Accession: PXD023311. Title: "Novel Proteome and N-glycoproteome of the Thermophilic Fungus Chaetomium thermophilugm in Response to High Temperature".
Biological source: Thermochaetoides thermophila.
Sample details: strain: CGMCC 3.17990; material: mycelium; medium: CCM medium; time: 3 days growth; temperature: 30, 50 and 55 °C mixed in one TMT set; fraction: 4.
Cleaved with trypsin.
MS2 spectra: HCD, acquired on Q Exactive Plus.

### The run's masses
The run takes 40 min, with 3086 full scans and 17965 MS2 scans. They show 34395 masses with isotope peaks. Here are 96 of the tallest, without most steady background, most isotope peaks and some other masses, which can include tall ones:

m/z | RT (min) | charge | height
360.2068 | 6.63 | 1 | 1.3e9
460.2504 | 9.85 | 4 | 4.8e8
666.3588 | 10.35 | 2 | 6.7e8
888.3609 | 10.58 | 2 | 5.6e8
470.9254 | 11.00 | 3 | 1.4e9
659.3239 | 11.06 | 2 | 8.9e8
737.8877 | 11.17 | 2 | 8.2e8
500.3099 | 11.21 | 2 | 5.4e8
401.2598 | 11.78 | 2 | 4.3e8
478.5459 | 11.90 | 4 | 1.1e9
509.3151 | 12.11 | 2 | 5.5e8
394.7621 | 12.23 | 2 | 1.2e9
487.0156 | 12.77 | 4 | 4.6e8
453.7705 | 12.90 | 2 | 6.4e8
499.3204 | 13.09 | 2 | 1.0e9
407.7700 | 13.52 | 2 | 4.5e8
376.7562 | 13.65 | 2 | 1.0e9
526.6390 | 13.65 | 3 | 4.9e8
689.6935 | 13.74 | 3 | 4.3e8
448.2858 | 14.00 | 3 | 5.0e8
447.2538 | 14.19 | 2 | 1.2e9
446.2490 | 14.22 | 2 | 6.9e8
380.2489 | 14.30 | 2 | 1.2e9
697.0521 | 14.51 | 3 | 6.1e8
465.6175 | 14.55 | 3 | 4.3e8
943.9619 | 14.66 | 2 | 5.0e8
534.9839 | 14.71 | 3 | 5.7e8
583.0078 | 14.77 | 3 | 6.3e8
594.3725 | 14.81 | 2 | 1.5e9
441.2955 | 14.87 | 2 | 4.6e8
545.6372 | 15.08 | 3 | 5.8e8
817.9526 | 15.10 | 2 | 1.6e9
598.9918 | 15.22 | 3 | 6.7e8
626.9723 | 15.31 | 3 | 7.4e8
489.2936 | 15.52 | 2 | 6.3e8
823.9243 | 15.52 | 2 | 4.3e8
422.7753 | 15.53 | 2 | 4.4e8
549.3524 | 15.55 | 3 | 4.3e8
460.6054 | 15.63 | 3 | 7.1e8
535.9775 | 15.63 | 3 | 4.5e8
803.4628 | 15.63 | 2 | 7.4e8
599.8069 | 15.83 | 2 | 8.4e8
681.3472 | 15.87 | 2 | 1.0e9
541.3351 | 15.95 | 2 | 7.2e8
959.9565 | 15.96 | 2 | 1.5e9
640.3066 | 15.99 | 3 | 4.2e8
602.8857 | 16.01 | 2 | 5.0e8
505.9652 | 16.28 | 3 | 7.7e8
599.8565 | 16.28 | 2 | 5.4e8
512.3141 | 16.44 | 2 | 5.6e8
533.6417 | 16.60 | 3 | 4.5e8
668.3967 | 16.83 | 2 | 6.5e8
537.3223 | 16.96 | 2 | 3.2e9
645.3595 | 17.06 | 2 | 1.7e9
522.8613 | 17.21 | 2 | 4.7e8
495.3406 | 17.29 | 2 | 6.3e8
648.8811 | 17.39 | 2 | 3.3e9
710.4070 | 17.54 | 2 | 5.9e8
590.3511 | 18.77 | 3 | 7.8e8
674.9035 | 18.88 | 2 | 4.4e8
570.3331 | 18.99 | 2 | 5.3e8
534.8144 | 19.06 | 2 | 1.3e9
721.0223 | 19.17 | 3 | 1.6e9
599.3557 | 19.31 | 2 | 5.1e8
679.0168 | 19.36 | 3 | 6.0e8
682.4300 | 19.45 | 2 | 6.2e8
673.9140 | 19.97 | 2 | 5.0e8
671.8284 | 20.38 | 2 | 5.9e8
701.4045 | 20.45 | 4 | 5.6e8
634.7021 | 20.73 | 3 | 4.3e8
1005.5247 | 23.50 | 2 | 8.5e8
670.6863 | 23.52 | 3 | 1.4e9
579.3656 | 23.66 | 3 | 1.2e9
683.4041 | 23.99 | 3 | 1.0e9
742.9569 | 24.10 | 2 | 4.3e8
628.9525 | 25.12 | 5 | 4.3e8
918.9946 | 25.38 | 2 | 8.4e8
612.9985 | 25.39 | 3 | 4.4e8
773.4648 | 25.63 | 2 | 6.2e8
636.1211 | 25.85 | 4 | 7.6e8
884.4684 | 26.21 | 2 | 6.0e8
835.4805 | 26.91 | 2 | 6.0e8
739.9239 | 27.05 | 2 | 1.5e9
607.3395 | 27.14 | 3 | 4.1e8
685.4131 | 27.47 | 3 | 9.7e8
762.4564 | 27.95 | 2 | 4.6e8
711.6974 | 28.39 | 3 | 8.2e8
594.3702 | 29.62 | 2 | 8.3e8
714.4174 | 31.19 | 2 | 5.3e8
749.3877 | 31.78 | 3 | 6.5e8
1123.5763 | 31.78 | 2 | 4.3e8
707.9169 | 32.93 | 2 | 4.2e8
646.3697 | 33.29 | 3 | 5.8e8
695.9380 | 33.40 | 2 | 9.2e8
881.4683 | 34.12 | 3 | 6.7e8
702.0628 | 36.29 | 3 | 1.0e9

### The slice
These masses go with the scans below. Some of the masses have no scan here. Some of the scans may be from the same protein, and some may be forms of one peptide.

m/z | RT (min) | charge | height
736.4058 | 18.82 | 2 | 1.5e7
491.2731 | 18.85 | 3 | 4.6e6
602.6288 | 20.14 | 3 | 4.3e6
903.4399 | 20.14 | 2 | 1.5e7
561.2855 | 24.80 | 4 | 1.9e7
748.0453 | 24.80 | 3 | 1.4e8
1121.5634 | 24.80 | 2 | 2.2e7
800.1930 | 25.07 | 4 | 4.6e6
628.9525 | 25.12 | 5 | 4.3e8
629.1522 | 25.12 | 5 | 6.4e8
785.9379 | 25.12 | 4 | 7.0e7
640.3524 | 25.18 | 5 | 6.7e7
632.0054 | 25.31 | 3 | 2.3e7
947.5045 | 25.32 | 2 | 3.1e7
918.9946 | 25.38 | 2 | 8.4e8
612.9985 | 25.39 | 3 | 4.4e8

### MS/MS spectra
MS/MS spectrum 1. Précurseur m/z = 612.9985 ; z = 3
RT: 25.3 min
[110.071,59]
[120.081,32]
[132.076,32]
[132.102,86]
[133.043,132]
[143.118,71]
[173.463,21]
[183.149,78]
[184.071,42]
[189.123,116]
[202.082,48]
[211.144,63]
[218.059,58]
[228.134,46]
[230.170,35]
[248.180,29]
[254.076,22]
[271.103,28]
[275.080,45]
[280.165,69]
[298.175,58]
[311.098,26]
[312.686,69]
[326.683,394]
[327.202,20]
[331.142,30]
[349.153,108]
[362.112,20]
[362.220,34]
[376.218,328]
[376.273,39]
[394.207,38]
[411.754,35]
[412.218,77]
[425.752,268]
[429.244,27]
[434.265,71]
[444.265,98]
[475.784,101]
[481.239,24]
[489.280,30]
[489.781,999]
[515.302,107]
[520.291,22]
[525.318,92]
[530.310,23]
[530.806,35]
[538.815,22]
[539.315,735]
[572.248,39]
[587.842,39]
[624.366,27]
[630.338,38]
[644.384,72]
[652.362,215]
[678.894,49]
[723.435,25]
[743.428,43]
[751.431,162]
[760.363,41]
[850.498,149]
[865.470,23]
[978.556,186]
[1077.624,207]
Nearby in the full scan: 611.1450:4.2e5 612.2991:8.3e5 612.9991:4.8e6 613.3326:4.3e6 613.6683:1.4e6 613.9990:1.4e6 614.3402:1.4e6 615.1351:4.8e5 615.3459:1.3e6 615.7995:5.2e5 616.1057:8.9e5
Peptide matches: {"[+229.1629]-VDAHVVQVPLSNC[+57.0215]GL": "high, 99%"}
Protein: Uncharacterized protein (CTHT_0068470, G0SH28, Chaetomium thermophilum)
Peak annotations:
[110.071,59] H immonium
[120.081,32] unknown
[132.076,32] unknown
[132.102,86] y1+
[133.043,132] C(cam) immonium
[143.118,71] unknown
[173.463,21] unknown
[183.149,78] int(PL-CO)
[184.071,42] int(SN-H2O)
[189.123,116] y2+
[202.082,48] int(SN)
[211.144,63] int(PL)
[218.059,58] int(C[+57.0215]G)
[228.134,46] int(VQ)
[230.170,35] tag ion
[248.180,29] unknown
[254.076,22] unknown
[271.103,28] unknown
[275.080,45] int(NC[+57.0215])
[280.165,69] int(PLS-H2O)
[298.175,58] int(PLS)
[311.098,26] unknown
[312.686,69] unknown
[326.683,394] b4++
[327.202,20] int(VVQ)
[331.142,30] y3-H2O+
[349.153,108] y3+
[362.112,20] int(SNC[+57.0215])
[362.220,34] unknown
[376.218,328] b5++
[376.273,39] unknown
[394.207,38] unknown
[411.754,35] unknown
[412.218,77] int(PLSN)
[425.752,268] b6++
[429.244,27] unknown
[434.265,71] unknown
[444.265,98] b2+
[475.784,101] unknown
[481.239,24] unknown
[489.280,30] unknown
[489.781,999] b7++
[515.302,107] b3+
[520.291,22] unknown
[525.318,92] unknown
[530.310,23] b8-H2O++
[530.806,35] b8-NH3++
[538.815,22] unknown
[539.315,735] b8++
[572.248,39] int(PLSNC[+57.0215])
[587.842,39] b9++
[624.366,27] a4+
[630.338,38] unknown
[644.384,72] b10++
[652.362,215] b4+
[678.894,49] b11-H2O++
[723.435,25] a5+
[743.428,43] unknown
[751.431,162] b5+
[760.363,41] y7+
[850.498,149] b6+
[865.470,23] unknown
[978.556,186] b7+
[1077.624,207] b8+

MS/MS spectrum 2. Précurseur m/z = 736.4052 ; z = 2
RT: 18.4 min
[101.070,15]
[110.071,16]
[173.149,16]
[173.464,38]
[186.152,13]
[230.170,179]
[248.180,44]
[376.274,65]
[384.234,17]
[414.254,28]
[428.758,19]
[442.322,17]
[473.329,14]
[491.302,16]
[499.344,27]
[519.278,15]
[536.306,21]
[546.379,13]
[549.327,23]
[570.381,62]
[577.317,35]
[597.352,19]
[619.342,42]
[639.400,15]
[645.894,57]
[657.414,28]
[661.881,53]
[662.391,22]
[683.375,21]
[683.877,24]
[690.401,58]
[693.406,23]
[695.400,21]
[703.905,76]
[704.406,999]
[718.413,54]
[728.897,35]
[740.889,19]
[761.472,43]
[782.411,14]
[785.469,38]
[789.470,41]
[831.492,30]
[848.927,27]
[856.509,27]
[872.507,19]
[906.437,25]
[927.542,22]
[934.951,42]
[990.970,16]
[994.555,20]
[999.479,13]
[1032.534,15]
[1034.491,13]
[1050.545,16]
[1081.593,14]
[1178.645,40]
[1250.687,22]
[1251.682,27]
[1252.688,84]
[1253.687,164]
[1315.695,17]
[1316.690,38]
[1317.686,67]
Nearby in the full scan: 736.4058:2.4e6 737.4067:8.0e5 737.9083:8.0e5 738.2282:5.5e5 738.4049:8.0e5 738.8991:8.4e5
Peptide matches: {"[+229.1629]-PSYIVM[+15.9949]C[+57.0215]K[+229.1629]": "fairly high, 90%"}
Protein: Inhibitor I9 domain-containing protein (CTHT_0030080, G0S3P0, Chaetomium thermophilum)
Peak annotations:
[101.070,15] unknown
[110.071,16] unknown
[173.149,16] unknown
[173.464,38] unknown
[186.152,13] unknown
[230.170,179] tag ion
[248.180,44] unknown
[376.274,65] y1+
[384.234,17] unknown
[414.254,28] b2+
[428.758,19] unknown
[442.322,17] unknown
[473.329,14] unknown
[491.302,16] unknown
[499.344,27] unknown
[519.278,15] y2-NH3+
[536.306,21] y2+
[546.379,13] unknown
[549.327,23] a3+
[570.381,62] unknown
[577.317,35] b3+
[597.352,19] unknown
[619.342,42] y3-CH4SO+
[639.400,15] unknown
[645.894,57] unknown
[657.414,28] unknown
[661.881,53] unknown
[662.391,22] unknown
[683.375,21] unknown
[683.877,24] unknown
[690.401,58] b4+
[693.406,23] unknown
[695.400,21] unknown
[703.905,76] unknown
[704.406,999] precursor-CH4SO++
[718.413,54] y4-CH4SO+
[728.897,35] unknown
[740.889,19] unknown
[761.472,43] a5+
[782.411,14] y4+
[785.469,38] unknown
[789.470,41] b5+
[831.492,30] y5-CH4SO+
[848.927,27] unknown
[856.509,27] unknown
[872.507,19] b6-CH4SO+
[906.437,25] unknown
[927.542,22] unknown
[934.951,42] unknown
[990.970,16] unknown
[994.555,20] y6-CH4SO+
[999.479,13] unknown
[1032.534,15] b7-CH4SO+
[1034.491,13] unknown
[1050.545,16] unknown
[1081.593,14] y7-CH4SO+
[1178.645,40] unknown
[1250.687,22] unknown
[1251.682,27] unknown
[1252.688,84] unknown
[1253.687,164] unknown
[1315.695,17] unknown
[1316.690,38] unknown
[1317.686,67] unknown

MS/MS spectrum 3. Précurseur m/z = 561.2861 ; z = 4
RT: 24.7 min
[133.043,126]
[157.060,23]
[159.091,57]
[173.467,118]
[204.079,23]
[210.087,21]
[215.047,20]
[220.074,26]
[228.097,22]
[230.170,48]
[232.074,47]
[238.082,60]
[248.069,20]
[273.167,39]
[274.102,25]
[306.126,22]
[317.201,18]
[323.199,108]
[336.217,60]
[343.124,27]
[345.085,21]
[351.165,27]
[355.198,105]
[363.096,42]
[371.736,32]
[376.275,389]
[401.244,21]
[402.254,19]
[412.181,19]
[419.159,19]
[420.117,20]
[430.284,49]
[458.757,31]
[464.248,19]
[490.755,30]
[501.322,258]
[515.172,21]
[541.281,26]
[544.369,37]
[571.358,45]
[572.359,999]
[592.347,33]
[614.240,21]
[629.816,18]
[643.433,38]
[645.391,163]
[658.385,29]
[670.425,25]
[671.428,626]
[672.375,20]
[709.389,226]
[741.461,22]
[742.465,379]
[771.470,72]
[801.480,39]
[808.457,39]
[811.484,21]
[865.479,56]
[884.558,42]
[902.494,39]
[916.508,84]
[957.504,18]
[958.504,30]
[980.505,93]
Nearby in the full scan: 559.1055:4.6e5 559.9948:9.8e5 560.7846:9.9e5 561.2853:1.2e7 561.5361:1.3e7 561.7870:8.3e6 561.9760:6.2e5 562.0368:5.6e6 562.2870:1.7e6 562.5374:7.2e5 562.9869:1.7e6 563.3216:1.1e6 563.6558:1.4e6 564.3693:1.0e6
Peptide matches: {"[+229.1629]-SLAAVAC[+57.0215]SDGTN[+0.9840]GVM[+15.9949]WK[+229.1629]": "fairly high, 95%"}
Protein: Uncharacterized protein (CTHT_0068470, G0SH28, Chaetomium thermophilum)
Peak annotations:
[133.043,126] C(cam) immonium
[157.060,23] unknown
[159.091,57] W immonium
[173.467,118] unknown
[204.079,23] int(AC[+57.0215]-CO)
[210.087,21] unknown
[215.047,20] unknown
[220.074,26] int(C[+57.0215]S-CO)
[228.097,22] unknown
[230.170,48] tag ion
[232.074,47] int(AC[+57.0215])
[238.082,60] unknown
[248.069,20] int(C[+57.0215]S)
[273.167,39] y2-NH3++
[274.102,25] int(DGT)
[306.126,22] unknown
[317.201,18] b1+
[323.199,108] y3-CH4SO++
[336.217,60] unknown
[343.124,27] unknown
[345.085,21] int(C[+57.0215]SD-H2O)
[351.165,27] unknown
[355.198,105] y3++
[363.096,42] int(C[+57.0215]SD)
[371.736,32] unknown
[376.275,389] y1+
[401.244,21] unknown
[402.254,19] unknown
[412.181,19] unknown
[419.159,19] int(N[+0.9840]GVM[+15.9949])
[420.117,20] int(C[+57.0215]SDG)
[430.284,49] b2+
[458.757,31] y6-CH4SO++
[464.248,19] unknown
[490.755,30] y6++
[501.322,258] b3+
[515.172,21] unknown
[541.281,26] y7++
[544.369,37] unknown
[571.358,45] unknown
[572.359,999] b4+
[592.347,33] unknown
[614.240,21] unknown
[629.816,18] unknown
[643.433,38] a5+
[645.391,163] y3-CH4SO+
[658.385,29] unknown
[670.425,25] unknown
[671.428,626] b5+
[672.375,20] unknown
[709.389,226] y3+
[741.461,22] unknown
[742.465,379] b6+
[771.470,72] unknown
[801.480,39] y5-CH4SO+
[808.457,39] y4+
[811.484,21] unknown
[865.479,56] y5+
[884.558,42] unknown
[902.494,39] b7+
[916.508,84] y6-CH4SO+
[957.504,18] unknown
[958.504,30] unknown
[980.505,93] y6+

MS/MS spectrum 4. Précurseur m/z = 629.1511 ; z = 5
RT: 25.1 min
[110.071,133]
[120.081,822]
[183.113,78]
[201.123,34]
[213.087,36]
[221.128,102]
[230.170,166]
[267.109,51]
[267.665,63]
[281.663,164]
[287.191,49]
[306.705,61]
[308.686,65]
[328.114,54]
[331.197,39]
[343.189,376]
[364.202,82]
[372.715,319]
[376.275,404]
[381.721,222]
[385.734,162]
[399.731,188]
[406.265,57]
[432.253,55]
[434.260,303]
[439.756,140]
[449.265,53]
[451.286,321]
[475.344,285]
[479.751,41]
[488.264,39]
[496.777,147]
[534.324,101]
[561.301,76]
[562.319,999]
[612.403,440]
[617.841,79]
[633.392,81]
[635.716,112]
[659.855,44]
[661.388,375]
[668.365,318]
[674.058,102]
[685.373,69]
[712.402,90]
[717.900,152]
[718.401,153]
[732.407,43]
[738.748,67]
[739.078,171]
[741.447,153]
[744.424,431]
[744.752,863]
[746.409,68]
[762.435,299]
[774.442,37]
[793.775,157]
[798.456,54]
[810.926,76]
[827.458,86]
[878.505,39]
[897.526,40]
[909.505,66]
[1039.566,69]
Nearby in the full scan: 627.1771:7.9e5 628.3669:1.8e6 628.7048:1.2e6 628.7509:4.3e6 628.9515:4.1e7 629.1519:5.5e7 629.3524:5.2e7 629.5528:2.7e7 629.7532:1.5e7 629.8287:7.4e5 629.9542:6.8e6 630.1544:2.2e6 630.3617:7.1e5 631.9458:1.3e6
Peptide matches: {"[+229.1629]-GFQVTFPDDK[+229.1629]IVTLENHEHVK[+229.1629] with an M+1 precursor": "high, 99%"}
Protein: Inhibitor I9 domain-containing protein (CTHT_0030080, G0S3P0, Chaetomium thermophilum)
Peak annotations:
[110.071,133] H immonium
[120.081,822] F immonium
[183.113,78] int(VT-H2O)
[201.123,34] int(VT)
[213.087,36] int(PD)
[221.128,102] unknown
[230.170,166] tag ion
[267.109,51] int(HE)
[267.665,63] unknown
[281.663,164] unknown
[287.191,49] b1+
[306.705,61] y3++
[308.686,65] unknown
[328.114,54] int(PDD)
[331.197,39] unknown
[343.189,376] unknown
[364.202,82] unknown
[372.715,319] unknown
[376.275,404] y1+
[381.721,222] unknown
[385.734,162] unknown
[399.731,188] unknown
[406.265,57] a2+
[432.253,55] unknown
[434.260,303] b2+
[439.756,140] y5++
[449.265,53] unknown
[451.286,321] unknown
[475.344,285] y2+
[479.751,41] unknown
[488.264,39] y6-NH3++
[496.777,147] y6++
[534.324,101] a3+
[561.301,76] y7++
[562.319,999] b3+
[612.403,440] y3+
[617.841,79] y8++
[633.392,81] a4+
[635.716,112] y12+++
[659.855,44] y9-NH3++
[661.388,375] b4+
[668.365,318] y9++
[674.058,102] y13+++
[685.373,69] int(PDDK[+229.1629])
[712.402,90] y14+++
[717.900,152] y10++
[718.401,153] y10++ M+1
[732.407,43] unknown
[738.748,67] unknown
[739.078,171] unknown
[741.447,153] y4+
[744.424,431] b5-H2O+
[744.752,863] y15+++
[746.409,68] unknown
[762.435,299] b5+
[774.442,37] y11++
[793.775,157] y16+++
[798.456,54] int(PDDK[+229.1629]I)
[810.926,76] unknown
[827.458,86] y17+++
[878.505,39] y5+
[897.526,40] int(PDDK[+229.1629]IV)
[909.505,66] b6+
[1039.566,69] unknown

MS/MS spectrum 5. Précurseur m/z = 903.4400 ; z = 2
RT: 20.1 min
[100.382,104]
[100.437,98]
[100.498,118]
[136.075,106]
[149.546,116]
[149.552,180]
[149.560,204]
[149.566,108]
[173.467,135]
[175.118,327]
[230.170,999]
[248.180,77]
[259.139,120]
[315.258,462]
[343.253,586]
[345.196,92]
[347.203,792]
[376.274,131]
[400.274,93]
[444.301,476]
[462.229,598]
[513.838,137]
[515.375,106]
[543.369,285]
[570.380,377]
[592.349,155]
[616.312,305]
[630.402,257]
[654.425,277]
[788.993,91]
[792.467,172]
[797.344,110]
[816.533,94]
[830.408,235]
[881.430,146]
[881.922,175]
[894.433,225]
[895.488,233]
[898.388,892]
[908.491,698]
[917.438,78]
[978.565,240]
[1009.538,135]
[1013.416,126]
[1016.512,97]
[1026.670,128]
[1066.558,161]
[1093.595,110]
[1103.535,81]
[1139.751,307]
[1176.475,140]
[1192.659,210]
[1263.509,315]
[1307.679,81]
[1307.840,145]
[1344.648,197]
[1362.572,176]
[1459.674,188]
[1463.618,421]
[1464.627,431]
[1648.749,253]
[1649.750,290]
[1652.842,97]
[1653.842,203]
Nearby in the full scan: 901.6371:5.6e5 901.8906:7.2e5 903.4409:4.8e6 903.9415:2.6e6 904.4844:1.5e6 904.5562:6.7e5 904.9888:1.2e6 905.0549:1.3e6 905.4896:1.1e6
Peptide matches: {"[+229.1629]-ITVSYDTGYDDATR": "high, 99%"}
Protein: Uncharacterized protein (CTHT_0068470, G0SH28, Chaetomium thermophilum)
Peak annotations:
[100.382,104] unknown
[100.437,98] unknown
[100.498,118] unknown
[136.075,106] Y immonium
[149.546,116] unknown
[149.552,180] unknown
[149.560,204] unknown
[149.566,108] unknown
[173.467,135] unknown
[175.118,327] y1+
[230.170,999] tag ion
[248.180,77] unknown
[259.139,120] y2-NH3+
[315.258,462] a1+
[343.253,586] b1+
[345.196,92] unknown
[347.203,792] y3+
[376.274,131] unknown
[400.274,93] unknown
[444.301,476] b2+
[462.229,598] y4+
[513.838,137] unknown
[515.375,106] a3+
[543.369,285] b3+
[570.380,377] unknown
[592.349,155] unknown
[616.312,305] unknown
[630.402,257] b4+
[654.425,277] unknown
[788.993,91] unknown
[792.467,172] unknown
[797.344,110] y7+
[816.533,94] unknown
[830.408,235] unknown
[881.430,146] unknown
[881.922,175] unknown
[894.433,225] precursor-H2O++
[895.488,233] unknown
[898.388,892] y8+
[908.491,698] b6+
[917.438,78] unknown
[978.565,240] unknown
[1009.538,135] b7+
[1013.416,126] y9+
[1016.512,97] unknown
[1026.670,128] unknown
[1066.558,161] b8+
[1093.595,110] unknown
[1103.535,81] unknown
[1139.751,307] unknown
[1176.475,140] y10+
[1192.659,210] unknown
[1263.509,315] y11+
[1307.679,81] unknown
[1307.840,145] unknown
[1344.648,197] b10+
[1362.572,176] y12+
[1459.674,188] b11+
[1463.618,421] y13+
[1464.627,431] y13+ M+1
[1648.749,253] unknown
[1649.750,290] unknown
[1652.842,97] unknown
[1653.842,203] unknown

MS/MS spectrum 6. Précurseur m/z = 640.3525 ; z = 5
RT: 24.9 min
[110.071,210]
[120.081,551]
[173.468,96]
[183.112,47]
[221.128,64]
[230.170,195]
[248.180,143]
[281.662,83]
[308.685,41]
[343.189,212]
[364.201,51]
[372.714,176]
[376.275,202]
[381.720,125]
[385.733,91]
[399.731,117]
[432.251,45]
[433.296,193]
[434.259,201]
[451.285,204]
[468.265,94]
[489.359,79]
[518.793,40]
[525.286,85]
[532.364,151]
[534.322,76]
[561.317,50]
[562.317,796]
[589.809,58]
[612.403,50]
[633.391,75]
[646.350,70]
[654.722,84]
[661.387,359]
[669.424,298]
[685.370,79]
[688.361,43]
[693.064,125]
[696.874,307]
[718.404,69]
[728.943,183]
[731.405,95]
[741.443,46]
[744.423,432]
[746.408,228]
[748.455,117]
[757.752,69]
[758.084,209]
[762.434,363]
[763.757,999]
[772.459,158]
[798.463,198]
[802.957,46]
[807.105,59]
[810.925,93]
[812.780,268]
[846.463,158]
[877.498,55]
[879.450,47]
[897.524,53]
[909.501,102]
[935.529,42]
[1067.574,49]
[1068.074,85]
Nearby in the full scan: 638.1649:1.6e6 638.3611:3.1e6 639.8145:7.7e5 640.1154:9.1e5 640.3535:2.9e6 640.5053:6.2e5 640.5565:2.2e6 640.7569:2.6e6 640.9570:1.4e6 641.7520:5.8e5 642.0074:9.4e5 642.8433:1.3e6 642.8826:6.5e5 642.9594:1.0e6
Peptide matches: {"[+229.1629]-GFQVTFPDDK[+229.1629]IVTLENHEH[+57.0215]VK[+229.1629]": "very low, 25%"}
Protein: Inhibitor I9 domain-containing protein (CTHT_0030080, G0S3P0, Chaetomium thermophilum), if the peptide is right
Peak annotations:
[110.071,210] H immonium
[120.081,551] F immonium
[173.468,96] unknown
[183.112,47] unknown
[221.128,64] unknown
[230.170,195] tag ion
[248.180,143] unknown
[281.662,83] unknown
[308.685,41] unknown
[343.189,212] unknown
[364.201,51] unknown
[372.714,176] unknown
[376.275,202] y1+
[381.720,125] unknown
[385.733,91] unknown
[399.731,117] unknown
[432.251,45] unknown
[433.296,193] unknown
[434.259,201] b2+
[451.285,204] unknown
[468.265,94] y5++
[489.359,79] unknown
[518.793,40] unknown
[525.286,85] y6++
[532.364,151] unknown
[534.322,76] a3+
[561.317,50] unknown
[562.317,796] b3+
[589.809,58] y7++
[612.403,50] unknown
[633.391,75] a4+
[646.350,70] y8++
[654.722,84] y12+++
[661.387,359] b4+
[669.424,298] y3+
[685.370,79] int(PDDK[+229.1629])
[688.361,43] y9-NH3++
[693.064,125] y13+++
[696.874,307] y9++
[718.404,69] unknown
[728.943,183] unknown
[731.405,95] y14+++
[741.443,46] unknown
[744.423,432] b5-H2O+
[746.408,228] y10++
[748.455,117] unknown
[757.752,69] unknown
[758.084,209] unknown
[762.434,363] b5+
[763.757,999] y15+++
[772.459,158] unknown
[798.463,198] y4+
[802.957,46] y11++
[807.105,59] unknown
[810.925,93] unknown
[812.780,268] y16+++
[846.463,158] y17+++
[877.498,55] unknown
[879.450,47] unknown
[897.524,53] int(PDDK[+229.1629]IV)
[909.501,102] b6+
[935.529,42] y5+
[1067.574,49] unknown
[1068.074,85] unknown

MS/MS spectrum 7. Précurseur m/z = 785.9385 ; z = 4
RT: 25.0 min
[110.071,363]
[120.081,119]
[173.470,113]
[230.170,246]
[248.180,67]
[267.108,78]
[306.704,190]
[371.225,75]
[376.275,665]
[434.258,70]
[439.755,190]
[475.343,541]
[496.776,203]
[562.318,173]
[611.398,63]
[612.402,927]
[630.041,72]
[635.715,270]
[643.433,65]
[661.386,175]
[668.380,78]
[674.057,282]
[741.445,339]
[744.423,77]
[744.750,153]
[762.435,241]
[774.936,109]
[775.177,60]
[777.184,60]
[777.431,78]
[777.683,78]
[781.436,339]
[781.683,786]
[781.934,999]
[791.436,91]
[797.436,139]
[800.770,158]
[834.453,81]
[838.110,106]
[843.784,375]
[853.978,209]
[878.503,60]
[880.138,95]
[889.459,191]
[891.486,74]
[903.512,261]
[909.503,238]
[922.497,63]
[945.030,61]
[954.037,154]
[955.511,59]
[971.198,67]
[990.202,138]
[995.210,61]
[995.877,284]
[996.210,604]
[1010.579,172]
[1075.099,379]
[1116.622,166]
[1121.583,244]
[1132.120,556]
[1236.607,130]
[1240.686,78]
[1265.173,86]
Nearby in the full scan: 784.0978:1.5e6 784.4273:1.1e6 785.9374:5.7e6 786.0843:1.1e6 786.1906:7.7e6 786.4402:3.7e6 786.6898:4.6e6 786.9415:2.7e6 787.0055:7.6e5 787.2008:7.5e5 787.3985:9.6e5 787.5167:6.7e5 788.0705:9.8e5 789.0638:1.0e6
Peptide matches: {"[+229.1629]-GFQVTFPDDK[+229.1629]IVTLENHEHVK[+229.1629]": "high, 99%"}
Protein: Inhibitor I9 domain-containing protein (CTHT_0030080, G0S3P0, Chaetomium thermophilum)
Peak annotations:
[110.071,363] H immonium
[120.081,119] F immonium
[173.470,113] unknown
[230.170,246] tag ion
[248.180,67] unknown
[267.108,78] int(HE)
[306.704,190] y3++
[371.225,75] y4++
[376.275,665] y1+
[434.258,70] b2+
[439.755,190] y5++
[475.343,541] y2+
[496.776,203] y6++
[562.318,173] b3+
[611.398,63] unknown
[612.402,927] y3+
[630.041,72] unknown
[635.715,270] y12+++
[643.433,65] unknown
[661.386,175] b4+
[668.380,78] unknown
[674.057,282] y13+++
[741.445,339] y4+
[744.423,77] b5-H2O+
[744.750,153] y15+++
[762.435,241] b5+
[774.936,109] unknown
[775.177,60] unknown
[777.184,60] unknown
[777.431,78] unknown
[777.683,78] unknown
[781.436,339] precursor-H2O++++
[781.683,786] precursor-NH3++++
[781.934,999] precursor-NH3++++ M+1
[791.436,91] unknown
[797.436,139] b10++
[800.770,158] b17+++
[834.453,81] unknown
[838.110,106] unknown
[843.784,375] b18+++
[853.978,209] b11++
[878.503,60] y5+
[880.138,95] unknown
[889.459,191] unknown
[891.486,74] b6-H2O+
[903.512,261] b12++
[909.503,238] b6+
[922.497,63] b20+++
[945.030,61] b13-H2O++
[954.037,154] b13++
[955.511,59] unknown
[971.198,67] unknown
[990.202,138] unknown
[995.210,61] unknown
[995.877,284] unknown
[996.210,604] unknown
[1010.579,172] b14++
[1075.099,379] b15++
[1116.622,166] y15++
[1121.583,244] b8+
[1132.120,556] b16++
[1236.607,130] b9+
[1240.686,78] y17++
[1265.173,86] b18++

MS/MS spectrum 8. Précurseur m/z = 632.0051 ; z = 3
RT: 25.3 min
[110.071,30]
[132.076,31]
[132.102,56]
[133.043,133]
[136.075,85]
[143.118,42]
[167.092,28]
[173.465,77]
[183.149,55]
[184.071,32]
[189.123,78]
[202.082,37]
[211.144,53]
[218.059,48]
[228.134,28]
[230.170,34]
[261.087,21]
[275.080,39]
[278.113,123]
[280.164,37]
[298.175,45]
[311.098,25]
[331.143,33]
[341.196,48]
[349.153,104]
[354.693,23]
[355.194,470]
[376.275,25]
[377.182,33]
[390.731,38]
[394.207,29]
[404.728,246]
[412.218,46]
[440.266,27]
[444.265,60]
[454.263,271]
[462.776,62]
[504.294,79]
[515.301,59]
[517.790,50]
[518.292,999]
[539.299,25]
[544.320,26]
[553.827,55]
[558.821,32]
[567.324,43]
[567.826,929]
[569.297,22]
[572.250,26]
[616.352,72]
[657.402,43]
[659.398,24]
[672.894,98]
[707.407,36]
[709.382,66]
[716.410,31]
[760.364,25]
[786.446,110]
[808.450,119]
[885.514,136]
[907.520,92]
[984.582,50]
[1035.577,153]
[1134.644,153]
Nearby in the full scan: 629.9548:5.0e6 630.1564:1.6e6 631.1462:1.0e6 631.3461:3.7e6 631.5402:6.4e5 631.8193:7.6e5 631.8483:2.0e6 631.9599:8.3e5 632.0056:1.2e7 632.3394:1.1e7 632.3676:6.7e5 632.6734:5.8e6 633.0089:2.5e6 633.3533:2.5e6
Compared with scan 1, this peptide measures about 57.02 Da heavier. Shared peaks include scan 1's b2+, b3+, y1+, y2+, y3+ and y7+. Shifted by that mass, divided by the ion's charge: that scan's b4+ to 709.382, b4++ to 355.194, b5+ to 808.450, b5++ to 404.728, b6+ to 907.520.
Peptide matches: {"[+229.1629]-VDAH[+57.0215]VVQVPLSNC[+57.0215]GL": "fairly high, 90%"}
Protein: Uncharacterized protein (CTHT_0068470, G0SH28, Chaetomium thermophilum)
Peak annotations:
[110.071,30] H immonium
[132.076,31] unknown
[132.102,56] y1+
[133.043,133] C(cam) immonium
[136.075,85] unknown
[143.118,42] unknown
[167.092,28] unknown
[173.465,77] unknown
[183.149,55] int(PL-CO)
[184.071,32] int(SN-H2O)
[189.123,78] y2+
[202.082,37] int(SN)
[211.144,53] int(PL)
[218.059,48] int(C[+57.0215]G)
[228.134,28] int(VQ)
[230.170,34] tag ion
[261.087,21] unknown
[275.080,39] int(NC[+57.0215])
[278.113,123] unknown
[280.164,37] int(PLS-H2O)
[298.175,45] int(PLS)
[311.098,25] unknown
[331.143,33] y3-H2O+
[341.196,48] unknown
[349.153,104] y3+
[354.693,23] unknown
[355.194,470] b4++
[376.275,25] unknown
[377.182,33] unknown
[390.731,38] unknown
[394.207,29] unknown
[404.728,246] b5++
[412.218,46] int(PLSN)
[440.266,27] unknown
[444.265,60] b2+
[454.263,271] b6++
[462.776,62] unknown
[504.294,79] unknown
[515.301,59] b3+
[517.790,50] unknown
[518.292,999] b7++
[539.299,25] unknown
[544.320,26] unknown
[553.827,55] unknown
[558.821,32] b8-H2O++
[567.324,43] unknown
[567.826,929] b8++
[569.297,22] unknown
[572.250,26] int(PLSNC[+57.0215])
[616.352,72] b9++
[657.402,43] unknown
[659.398,24] unknown
[672.894,98] b10++
[707.407,36] b11-H2O++
[709.382,66] b4+
[716.410,31] b11++
[760.364,25] y7+
[786.446,110] unknown
[808.450,119] b5+
[885.514,136] unknown
[907.520,92] b6+
[984.582,50] unknown
[1035.577,153] b7+
[1134.644,153] b8+

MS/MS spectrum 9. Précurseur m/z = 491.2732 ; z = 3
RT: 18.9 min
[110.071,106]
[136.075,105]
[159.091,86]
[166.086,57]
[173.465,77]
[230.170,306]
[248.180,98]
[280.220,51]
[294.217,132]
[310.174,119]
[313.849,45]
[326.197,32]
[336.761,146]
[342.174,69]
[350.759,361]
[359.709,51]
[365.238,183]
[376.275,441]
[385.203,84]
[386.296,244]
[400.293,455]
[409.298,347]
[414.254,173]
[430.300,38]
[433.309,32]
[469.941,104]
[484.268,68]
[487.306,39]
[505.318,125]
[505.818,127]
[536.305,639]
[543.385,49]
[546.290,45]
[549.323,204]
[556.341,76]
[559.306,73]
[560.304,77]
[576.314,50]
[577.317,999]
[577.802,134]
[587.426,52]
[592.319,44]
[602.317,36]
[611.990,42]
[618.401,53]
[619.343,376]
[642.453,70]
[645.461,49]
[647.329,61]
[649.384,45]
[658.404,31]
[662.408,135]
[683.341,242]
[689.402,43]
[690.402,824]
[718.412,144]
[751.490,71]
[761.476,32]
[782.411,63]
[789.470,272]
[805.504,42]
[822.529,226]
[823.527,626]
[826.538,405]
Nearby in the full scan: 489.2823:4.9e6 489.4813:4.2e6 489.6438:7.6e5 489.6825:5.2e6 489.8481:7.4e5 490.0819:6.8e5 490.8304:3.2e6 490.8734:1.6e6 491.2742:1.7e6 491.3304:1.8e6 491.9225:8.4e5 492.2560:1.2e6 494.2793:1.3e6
Same neutral mass as scan 2, in a different charge state and at about the same time. The peaks in common include scan 2's b2+, b3+, b4+, b5+, y1+, y2+ and y4+.
Peptide matches: {"[+229.1629]-PSYIVM[+15.9949]C[+57.0215]K[+229.1629]": "high, 99%"}
Protein: Inhibitor I9 domain-containing protein (CTHT_0030080, G0S3P0, Chaetomium thermophilum)
Peak annotations:
[110.071,106] unknown
[136.075,105] Y immonium
[159.091,86] unknown
[166.086,57] unknown
[173.465,77] unknown
[230.170,306] tag ion
[248.180,98] unknown
[280.220,51] unknown
[294.217,132] unknown
[310.174,119] y3-CH4SO++
[313.849,45] unknown
[326.197,32] unknown
[336.761,146] unknown
[342.174,69] y3++
[350.759,361] unknown
[359.709,51] unknown
[365.238,183] unknown
[376.275,441] y1+
[385.203,84] unknown
[386.296,244] unknown
[400.293,455] unknown
[409.298,347] unknown
[414.254,173] b2+
[430.300,38] unknown
[433.309,32] unknown
[469.941,104] precursor-CH4SO+++
[484.268,68] unknown
[487.306,39] unknown
[505.318,125] unknown
[505.818,127] unknown
[536.305,639] y2+
[543.385,49] unknown
[546.290,45] unknown
[549.323,204] a3+
[556.341,76] unknown
[559.306,73] b3-H2O+
[560.304,77] unknown
[576.314,50] unknown
[577.317,999] b3+
[577.802,134] unknown
[587.426,52] unknown
[592.319,44] unknown
[602.317,36] unknown
[611.990,42] unknown
[618.401,53] unknown
[619.343,376] y3-CH4SO+
[642.453,70] unknown
[645.461,49] unknown
[647.329,61] unknown
[649.384,45] unknown
[658.404,31] unknown
[662.408,135] a4+
[683.341,242] y3+
[689.402,43] unknown
[690.402,824] b4+
[718.412,144] y4-CH4SO+
[751.490,71] unknown
[761.476,32] a5+
[782.411,63] y4+
[789.470,272] b5+
[805.504,42] unknown
[822.529,226] unknown
[823.527,626] unknown
[826.538,405] unknown

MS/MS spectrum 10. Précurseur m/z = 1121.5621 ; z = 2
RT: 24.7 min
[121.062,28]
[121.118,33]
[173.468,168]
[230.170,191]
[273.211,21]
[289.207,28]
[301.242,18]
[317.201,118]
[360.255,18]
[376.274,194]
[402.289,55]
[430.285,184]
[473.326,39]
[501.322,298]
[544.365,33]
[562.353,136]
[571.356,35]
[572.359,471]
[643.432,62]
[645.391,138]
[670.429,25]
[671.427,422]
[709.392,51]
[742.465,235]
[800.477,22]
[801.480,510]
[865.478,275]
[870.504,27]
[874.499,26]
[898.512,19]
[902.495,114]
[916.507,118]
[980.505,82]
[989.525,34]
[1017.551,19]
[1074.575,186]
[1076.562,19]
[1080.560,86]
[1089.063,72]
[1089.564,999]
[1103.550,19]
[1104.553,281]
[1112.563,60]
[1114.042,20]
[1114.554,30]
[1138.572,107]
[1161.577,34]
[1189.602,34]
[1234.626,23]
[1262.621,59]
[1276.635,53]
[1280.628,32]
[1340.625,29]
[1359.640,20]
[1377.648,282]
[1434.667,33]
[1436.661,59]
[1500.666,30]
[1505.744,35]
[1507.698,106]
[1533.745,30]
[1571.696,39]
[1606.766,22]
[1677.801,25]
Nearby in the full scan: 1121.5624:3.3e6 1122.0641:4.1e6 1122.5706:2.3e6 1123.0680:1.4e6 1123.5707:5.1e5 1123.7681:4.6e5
Same neutral mass as scan 3, in a different charge state and at about the same time. Shared peaks include scan 3's b4+, b5+, b6+, b7+, y1+, y3+, y5+ and y6+.
Peptide matches: {"[+229.1629]-SLAAVAC[+57.0215]SDGTN[+0.9840]GVM[+15.9949]WK[+229.1629]": "high, 99%"}
Protein: Uncharacterized protein (CTHT_0068470, G0SH28, Chaetomium thermophilum)
Peak annotations:
[121.062,28] unknown
[121.118,33] unknown
[173.468,168] unknown
[230.170,191] tag ion
[273.211,21] unknown
[289.207,28] a1+
[301.242,18] unknown
[317.201,118] b1+
[360.255,18] unknown
[376.274,194] y1+
[402.289,55] a2+
[430.285,184] b2+
[473.326,39] a3+
[501.322,298] b3+
[544.365,33] a4+
[562.353,136] y2+
[571.356,35] unknown
[572.359,471] b4+
[643.432,62] a5+
[645.391,138] y3-CH4SO+
[670.429,25] unknown
[671.427,422] b5+
[709.392,51] y3+
[742.465,235] b6+
[800.477,22] unknown
[801.480,510] y5-CH4SO+
[865.478,275] y5+
[870.504,27] unknown
[874.499,26] a7+
[898.512,19] unknown
[902.495,114] b7+
[916.507,118] y6-CH4SO+
[980.505,82] y6+
[989.525,34] b8+
[1017.551,19] y7-CH4SO+
[1074.575,186] y8-CH4SO+
[1076.562,19] a9+
[1080.560,86] unknown
[1089.063,72] unknown
[1089.564,999] precursor-CH4SO++
[1103.550,19] unknown
[1104.553,281] b9+
[1112.563,60] precursor-H2O++
[1114.042,20] unknown
[1114.554,30] unknown
[1138.572,107] y8+
[1161.577,34] b10+
[1189.602,34] y9-CH4SO+
[1234.626,23] a11+
[1262.621,59] b11+
[1276.635,53] y10-CH4SO+
[1280.628,32] unknown
[1340.625,29] y10+
[1359.640,20] b12-H2O+
[1377.648,282] b12+
[1434.667,33] b13+
[1436.661,59] y11-CH4SO+
[1500.666,30] y11+
[1505.744,35] a14+
[1507.698,106] y12-CH4SO+
[1533.745,30] b14+
[1571.696,39] y12+
[1606.766,22] y13-CH4SO+
[1677.801,25] y14-CH4SO+

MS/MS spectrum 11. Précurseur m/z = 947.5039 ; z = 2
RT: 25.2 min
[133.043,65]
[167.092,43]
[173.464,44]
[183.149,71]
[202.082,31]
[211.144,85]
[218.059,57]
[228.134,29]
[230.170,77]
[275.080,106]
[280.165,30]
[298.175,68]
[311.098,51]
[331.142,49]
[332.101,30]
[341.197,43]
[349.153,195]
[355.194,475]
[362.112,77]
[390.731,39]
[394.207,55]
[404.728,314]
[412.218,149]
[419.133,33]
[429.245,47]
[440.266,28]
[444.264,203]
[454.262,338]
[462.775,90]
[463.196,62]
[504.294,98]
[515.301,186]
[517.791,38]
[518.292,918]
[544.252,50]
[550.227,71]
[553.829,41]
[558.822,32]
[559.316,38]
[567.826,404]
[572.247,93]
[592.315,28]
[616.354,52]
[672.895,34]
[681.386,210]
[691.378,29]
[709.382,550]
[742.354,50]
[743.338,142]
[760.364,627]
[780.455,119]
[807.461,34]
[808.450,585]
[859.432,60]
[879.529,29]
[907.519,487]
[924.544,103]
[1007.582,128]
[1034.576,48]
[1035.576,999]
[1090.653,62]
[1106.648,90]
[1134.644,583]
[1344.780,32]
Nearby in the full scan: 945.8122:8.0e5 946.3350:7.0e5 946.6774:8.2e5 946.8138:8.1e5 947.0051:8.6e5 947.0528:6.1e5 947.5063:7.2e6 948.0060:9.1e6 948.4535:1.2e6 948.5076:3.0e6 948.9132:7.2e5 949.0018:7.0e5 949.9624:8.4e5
The same neutral mass as scan 8, in a different charge state and at about the same time. Recurring here: that scan's b7+, b7++, b8+, b8++, b9++, b10++, y3+ and y7+.
Peptide matches: {"[+229.1629]-VDAH[+57.0215]VVQVPLSNC[+57.0215]GL": "fairly high, 90%"}
Protein: Uncharacterized protein (CTHT_0068470, G0SH28, Chaetomium thermophilum)
Peak annotations:
[133.043,65] C(cam) immonium
[167.092,43] unknown
[173.464,44] unknown
[183.149,71] int(PL-CO)
[202.082,31] int(SN)
[211.144,85] int(PL)
[218.059,57] int(C[+57.0215]G)
[228.134,29] int(VQ)
[230.170,77] tag ion
[275.080,106] int(NC[+57.0215])
[280.165,30] int(PLS-H2O)
[298.175,68] int(PLS)
[311.098,51] unknown
[331.142,49] y3-H2O+
[332.101,30] int(NC[+57.0215]G)
[341.197,43] unknown
[349.153,195] y3+
[355.194,475] unknown
[362.112,77] int(SNC[+57.0215])
[390.731,39] unknown
[394.207,55] unknown
[404.728,314] unknown
[412.218,149] int(PLSN)
[419.133,33] int(SNC[+57.0215]G)
[429.245,47] unknown
[440.266,28] unknown
[444.264,203] b2+
[454.262,338] unknown
[462.775,90] unknown
[463.196,62] y4+
[504.294,98] unknown
[515.301,186] b3+
[517.791,38] unknown
[518.292,918] b7++
[544.252,50] unknown
[550.227,71] y5+
[553.829,41] unknown
[558.822,32] b8-H2O++
[559.316,38] b8-NH3++
[567.826,404] b8++
[572.247,93] int(PLSNC[+57.0215])
[592.315,28] unknown
[616.354,52] b9++
[672.895,34] b10++
[681.386,210] a4+
[691.378,29] unknown
[709.382,550] b4+
[742.354,50] y7-H2O+
[743.338,142] y7-NH3+
[760.364,627] y7+
[780.455,119] a5+
[807.461,34] unknown
[808.450,585] b5+
[859.432,60] y8+
[879.529,29] a6+
[907.519,487] b6+
[924.544,103] unknown
[1007.582,128] a7+
[1034.576,48] unknown
[1035.576,999] b7+
[1090.653,62] unknown
[1106.648,90] a8+
[1134.644,583] b8+
[1344.780,32] b10+

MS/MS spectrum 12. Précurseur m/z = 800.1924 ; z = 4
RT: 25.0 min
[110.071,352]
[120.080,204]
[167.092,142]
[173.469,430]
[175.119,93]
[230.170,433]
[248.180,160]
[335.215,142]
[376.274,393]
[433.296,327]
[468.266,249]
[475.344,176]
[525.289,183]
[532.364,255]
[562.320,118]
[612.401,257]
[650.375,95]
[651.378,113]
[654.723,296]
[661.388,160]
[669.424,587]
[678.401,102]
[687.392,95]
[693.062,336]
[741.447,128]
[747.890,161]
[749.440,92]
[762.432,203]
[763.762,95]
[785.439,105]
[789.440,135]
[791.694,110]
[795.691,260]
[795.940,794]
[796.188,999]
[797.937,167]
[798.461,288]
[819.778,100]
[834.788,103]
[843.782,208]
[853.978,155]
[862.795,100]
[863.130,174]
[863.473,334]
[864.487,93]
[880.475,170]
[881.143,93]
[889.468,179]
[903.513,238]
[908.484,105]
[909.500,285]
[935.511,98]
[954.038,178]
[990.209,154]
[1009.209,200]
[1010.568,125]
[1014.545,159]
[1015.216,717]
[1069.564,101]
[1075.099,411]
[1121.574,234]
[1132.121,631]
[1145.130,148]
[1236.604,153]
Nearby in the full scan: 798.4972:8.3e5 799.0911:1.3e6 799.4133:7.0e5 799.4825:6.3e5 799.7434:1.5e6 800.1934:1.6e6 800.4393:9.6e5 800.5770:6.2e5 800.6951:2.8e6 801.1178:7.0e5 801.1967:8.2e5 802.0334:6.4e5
Against scan 7, this peptide measures about 57.02 Da heavier. The peaks in common include scan 7's b12++, b13++, b14++, b15++, b16++, b18+++, y1+ and y2+. Moved by the same mass, divided by the ion's charge: that scan's y3+ to 669.424, y3++ to 335.215, y4+ to 798.461, y5+ to 935.511, y5++ to 468.266.
Peptide matches: {"[+229.1629]-GFQVTFPDDK[+229.1629]IVTLENHEH[+57.0215]VK[+229.1629]": "medium, 65%", "[+229.1629]-GFQVTFPDDK[+229.1629]IVTLENH[+57.0215]EHVK[+229.1629]": "very low, 5%"}
Protein: Inhibitor I9 domain-containing protein (CTHT_0030080, G0S3P0, Chaetomium thermophilum), if the peptide is right
Peak annotations for the leading candidate:
[110.071,352] H immonium
[120.080,204] F immonium
[167.092,142] unknown
[173.469,430] unknown
[175.119,93] unknown
[230.170,433] tag ion
[248.180,160] unknown
[335.215,142] y3++
[376.274,393] y1+
[433.296,327] unknown
[468.266,249] y5++
[475.344,176] y2+
[525.289,183] y6++
[532.364,255] unknown
[562.320,118] b3+
[612.401,257] unknown
[650.375,95] unknown
[651.378,113] unknown
[654.723,296] y12+++
[661.388,160] b4+
[669.424,587] y3+
[678.401,102] unknown
[687.392,95] unknown
[693.062,336] y13+++
[741.447,128] unknown
[747.890,161] unknown
[749.440,92] unknown
[762.432,203] b5+
[763.762,95] y15+++
[785.439,105] unknown
[789.440,135] unknown
[791.694,110] unknown
[795.691,260] precursor-H2O++++
[795.940,794] precursor-NH3++++
[796.188,999] precursor-NH3++++ M+1
[797.937,167] unknown
[798.461,288] y4+
[819.778,100] unknown
[834.788,103] unknown
[843.782,208] b18+++
[853.978,155] b11++
[862.795,100] unknown
[863.130,174] unknown
[863.473,334] unknown
[864.487,93] unknown
[880.475,170] unknown
[881.143,93] unknown
[889.468,179] unknown
[903.513,238] b12++
[908.484,105] b19+++
[909.500,285] b6+
[935.511,98] y5+
[954.038,178] b13++
[990.209,154] unknown
[1009.209,200] unknown
[1010.568,125] b14++
[1014.545,159] unknown
[1015.216,717] unknown
[1069.564,101] unknown
[1075.099,411] b15++
[1121.574,234] b8+
[1132.121,631] b16++
[1145.130,148] y15++
[1236.604,153] b9+

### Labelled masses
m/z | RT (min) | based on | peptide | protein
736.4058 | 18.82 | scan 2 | [+229.1629]-PSYIVM[+15.9949]C[+57.0215]K[+229.1629] | Inhibitor I9 domain-containing protein (G0S3P0)
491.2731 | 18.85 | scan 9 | [+229.1629]-PSYIVM[+15.9949]C[+57.0215]K[+229.1629] | Inhibitor I9 domain-containing protein (G0S3P0)
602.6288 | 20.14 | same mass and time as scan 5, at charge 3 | [+229.1629]-ITVSYDTGYDDATR | Uncharacterized protein (G0SH28)
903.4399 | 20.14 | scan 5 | [+229.1629]-ITVSYDTGYDDATR | Uncharacterized protein (G0SH28)
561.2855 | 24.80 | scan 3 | [+229.1629]-SLAAVAC[+57.0215]SDGTN[+0.9840]GVM[+15.9949]WK[+229.1629] | Uncharacterized protein (G0SH28)
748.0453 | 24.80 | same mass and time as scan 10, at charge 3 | [+229.1629]-SLAAVAC[+57.0215]SDGTN[+0.9840]GVM[+15.9949]WK[+229.1629] | Uncharacterized protein (G0SH28)
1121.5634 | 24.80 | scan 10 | [+229.1629]-SLAAVAC[+57.0215]SDGTN[+0.9840]GVM[+15.9949]WK[+229.1629] | Uncharacterized protein (G0SH28)
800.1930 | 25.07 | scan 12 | [+229.1629]-GFQVTFPDDK[+229.1629]IVTLENHEH[+57.0215]VK[+229.1629] (uncertain) | Inhibitor I9 domain-containing protein (G0S3P0), if the peptide is right
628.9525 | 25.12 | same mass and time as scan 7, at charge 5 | [+229.1629]-GFQVTFPDDK[+229.1629]IVTLENHEHVK[+229.1629] | Inhibitor I9 domain-containing protein (G0S3P0)
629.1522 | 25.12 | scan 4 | [+229.1629]-GFQVTFPDDK[+229.1629]IVTLENHEHVK[+229.1629] with an M+1 precursor | Inhibitor I9 domain-containing protein (G0S3P0)
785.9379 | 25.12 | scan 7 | [+229.1629]-GFQVTFPDDK[+229.1629]IVTLENHEHVK[+229.1629] | Inhibitor I9 domain-containing protein (G0S3P0)
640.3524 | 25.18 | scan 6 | [+229.1629]-GFQVTFPDDK[+229.1629]IVTLENHEH[+57.0215]VK[+229.1629] (only a guess) | Inhibitor I9 domain-containing protein (G0S3P0), if the peptide is right
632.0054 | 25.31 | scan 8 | [+229.1629]-VDAH[+57.0215]VVQVPLSNC[+57.0215]GL | Uncharacterized protein (G0SH28)
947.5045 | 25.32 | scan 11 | [+229.1629]-VDAH[+57.0215]VVQVPLSNC[+57.0215]GL | Uncharacterized protein (G0SH28)
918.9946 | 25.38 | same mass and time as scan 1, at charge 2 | [+229.1629]-VDAHVVQVPLSNC[+57.0215]GL | Uncharacterized protein (G0SH28)
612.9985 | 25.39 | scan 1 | [+229.1629]-VDAHVVQVPLSNC[+57.0215]GL | Uncharacterized protein (G0SH28)

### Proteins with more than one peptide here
- Scans 1, 3, 5, 8, 10 and 11: 3 peptides of Uncharacterized protein (CTHT_0068470, G0SH28, Chaetomium thermophilum). These scans cover residues 19-49 and 124-138 of its 138 residues.
- Scans 2, 4, 7 and 9: 2 peptides of Inhibitor I9 domain-containing protein (CTHT_0030080, G0S3P0, Chaetomium thermophilum). These scans cover residues 2-9 and 40-60 of its 71 residues. Scans 6 and 12 may belong here too.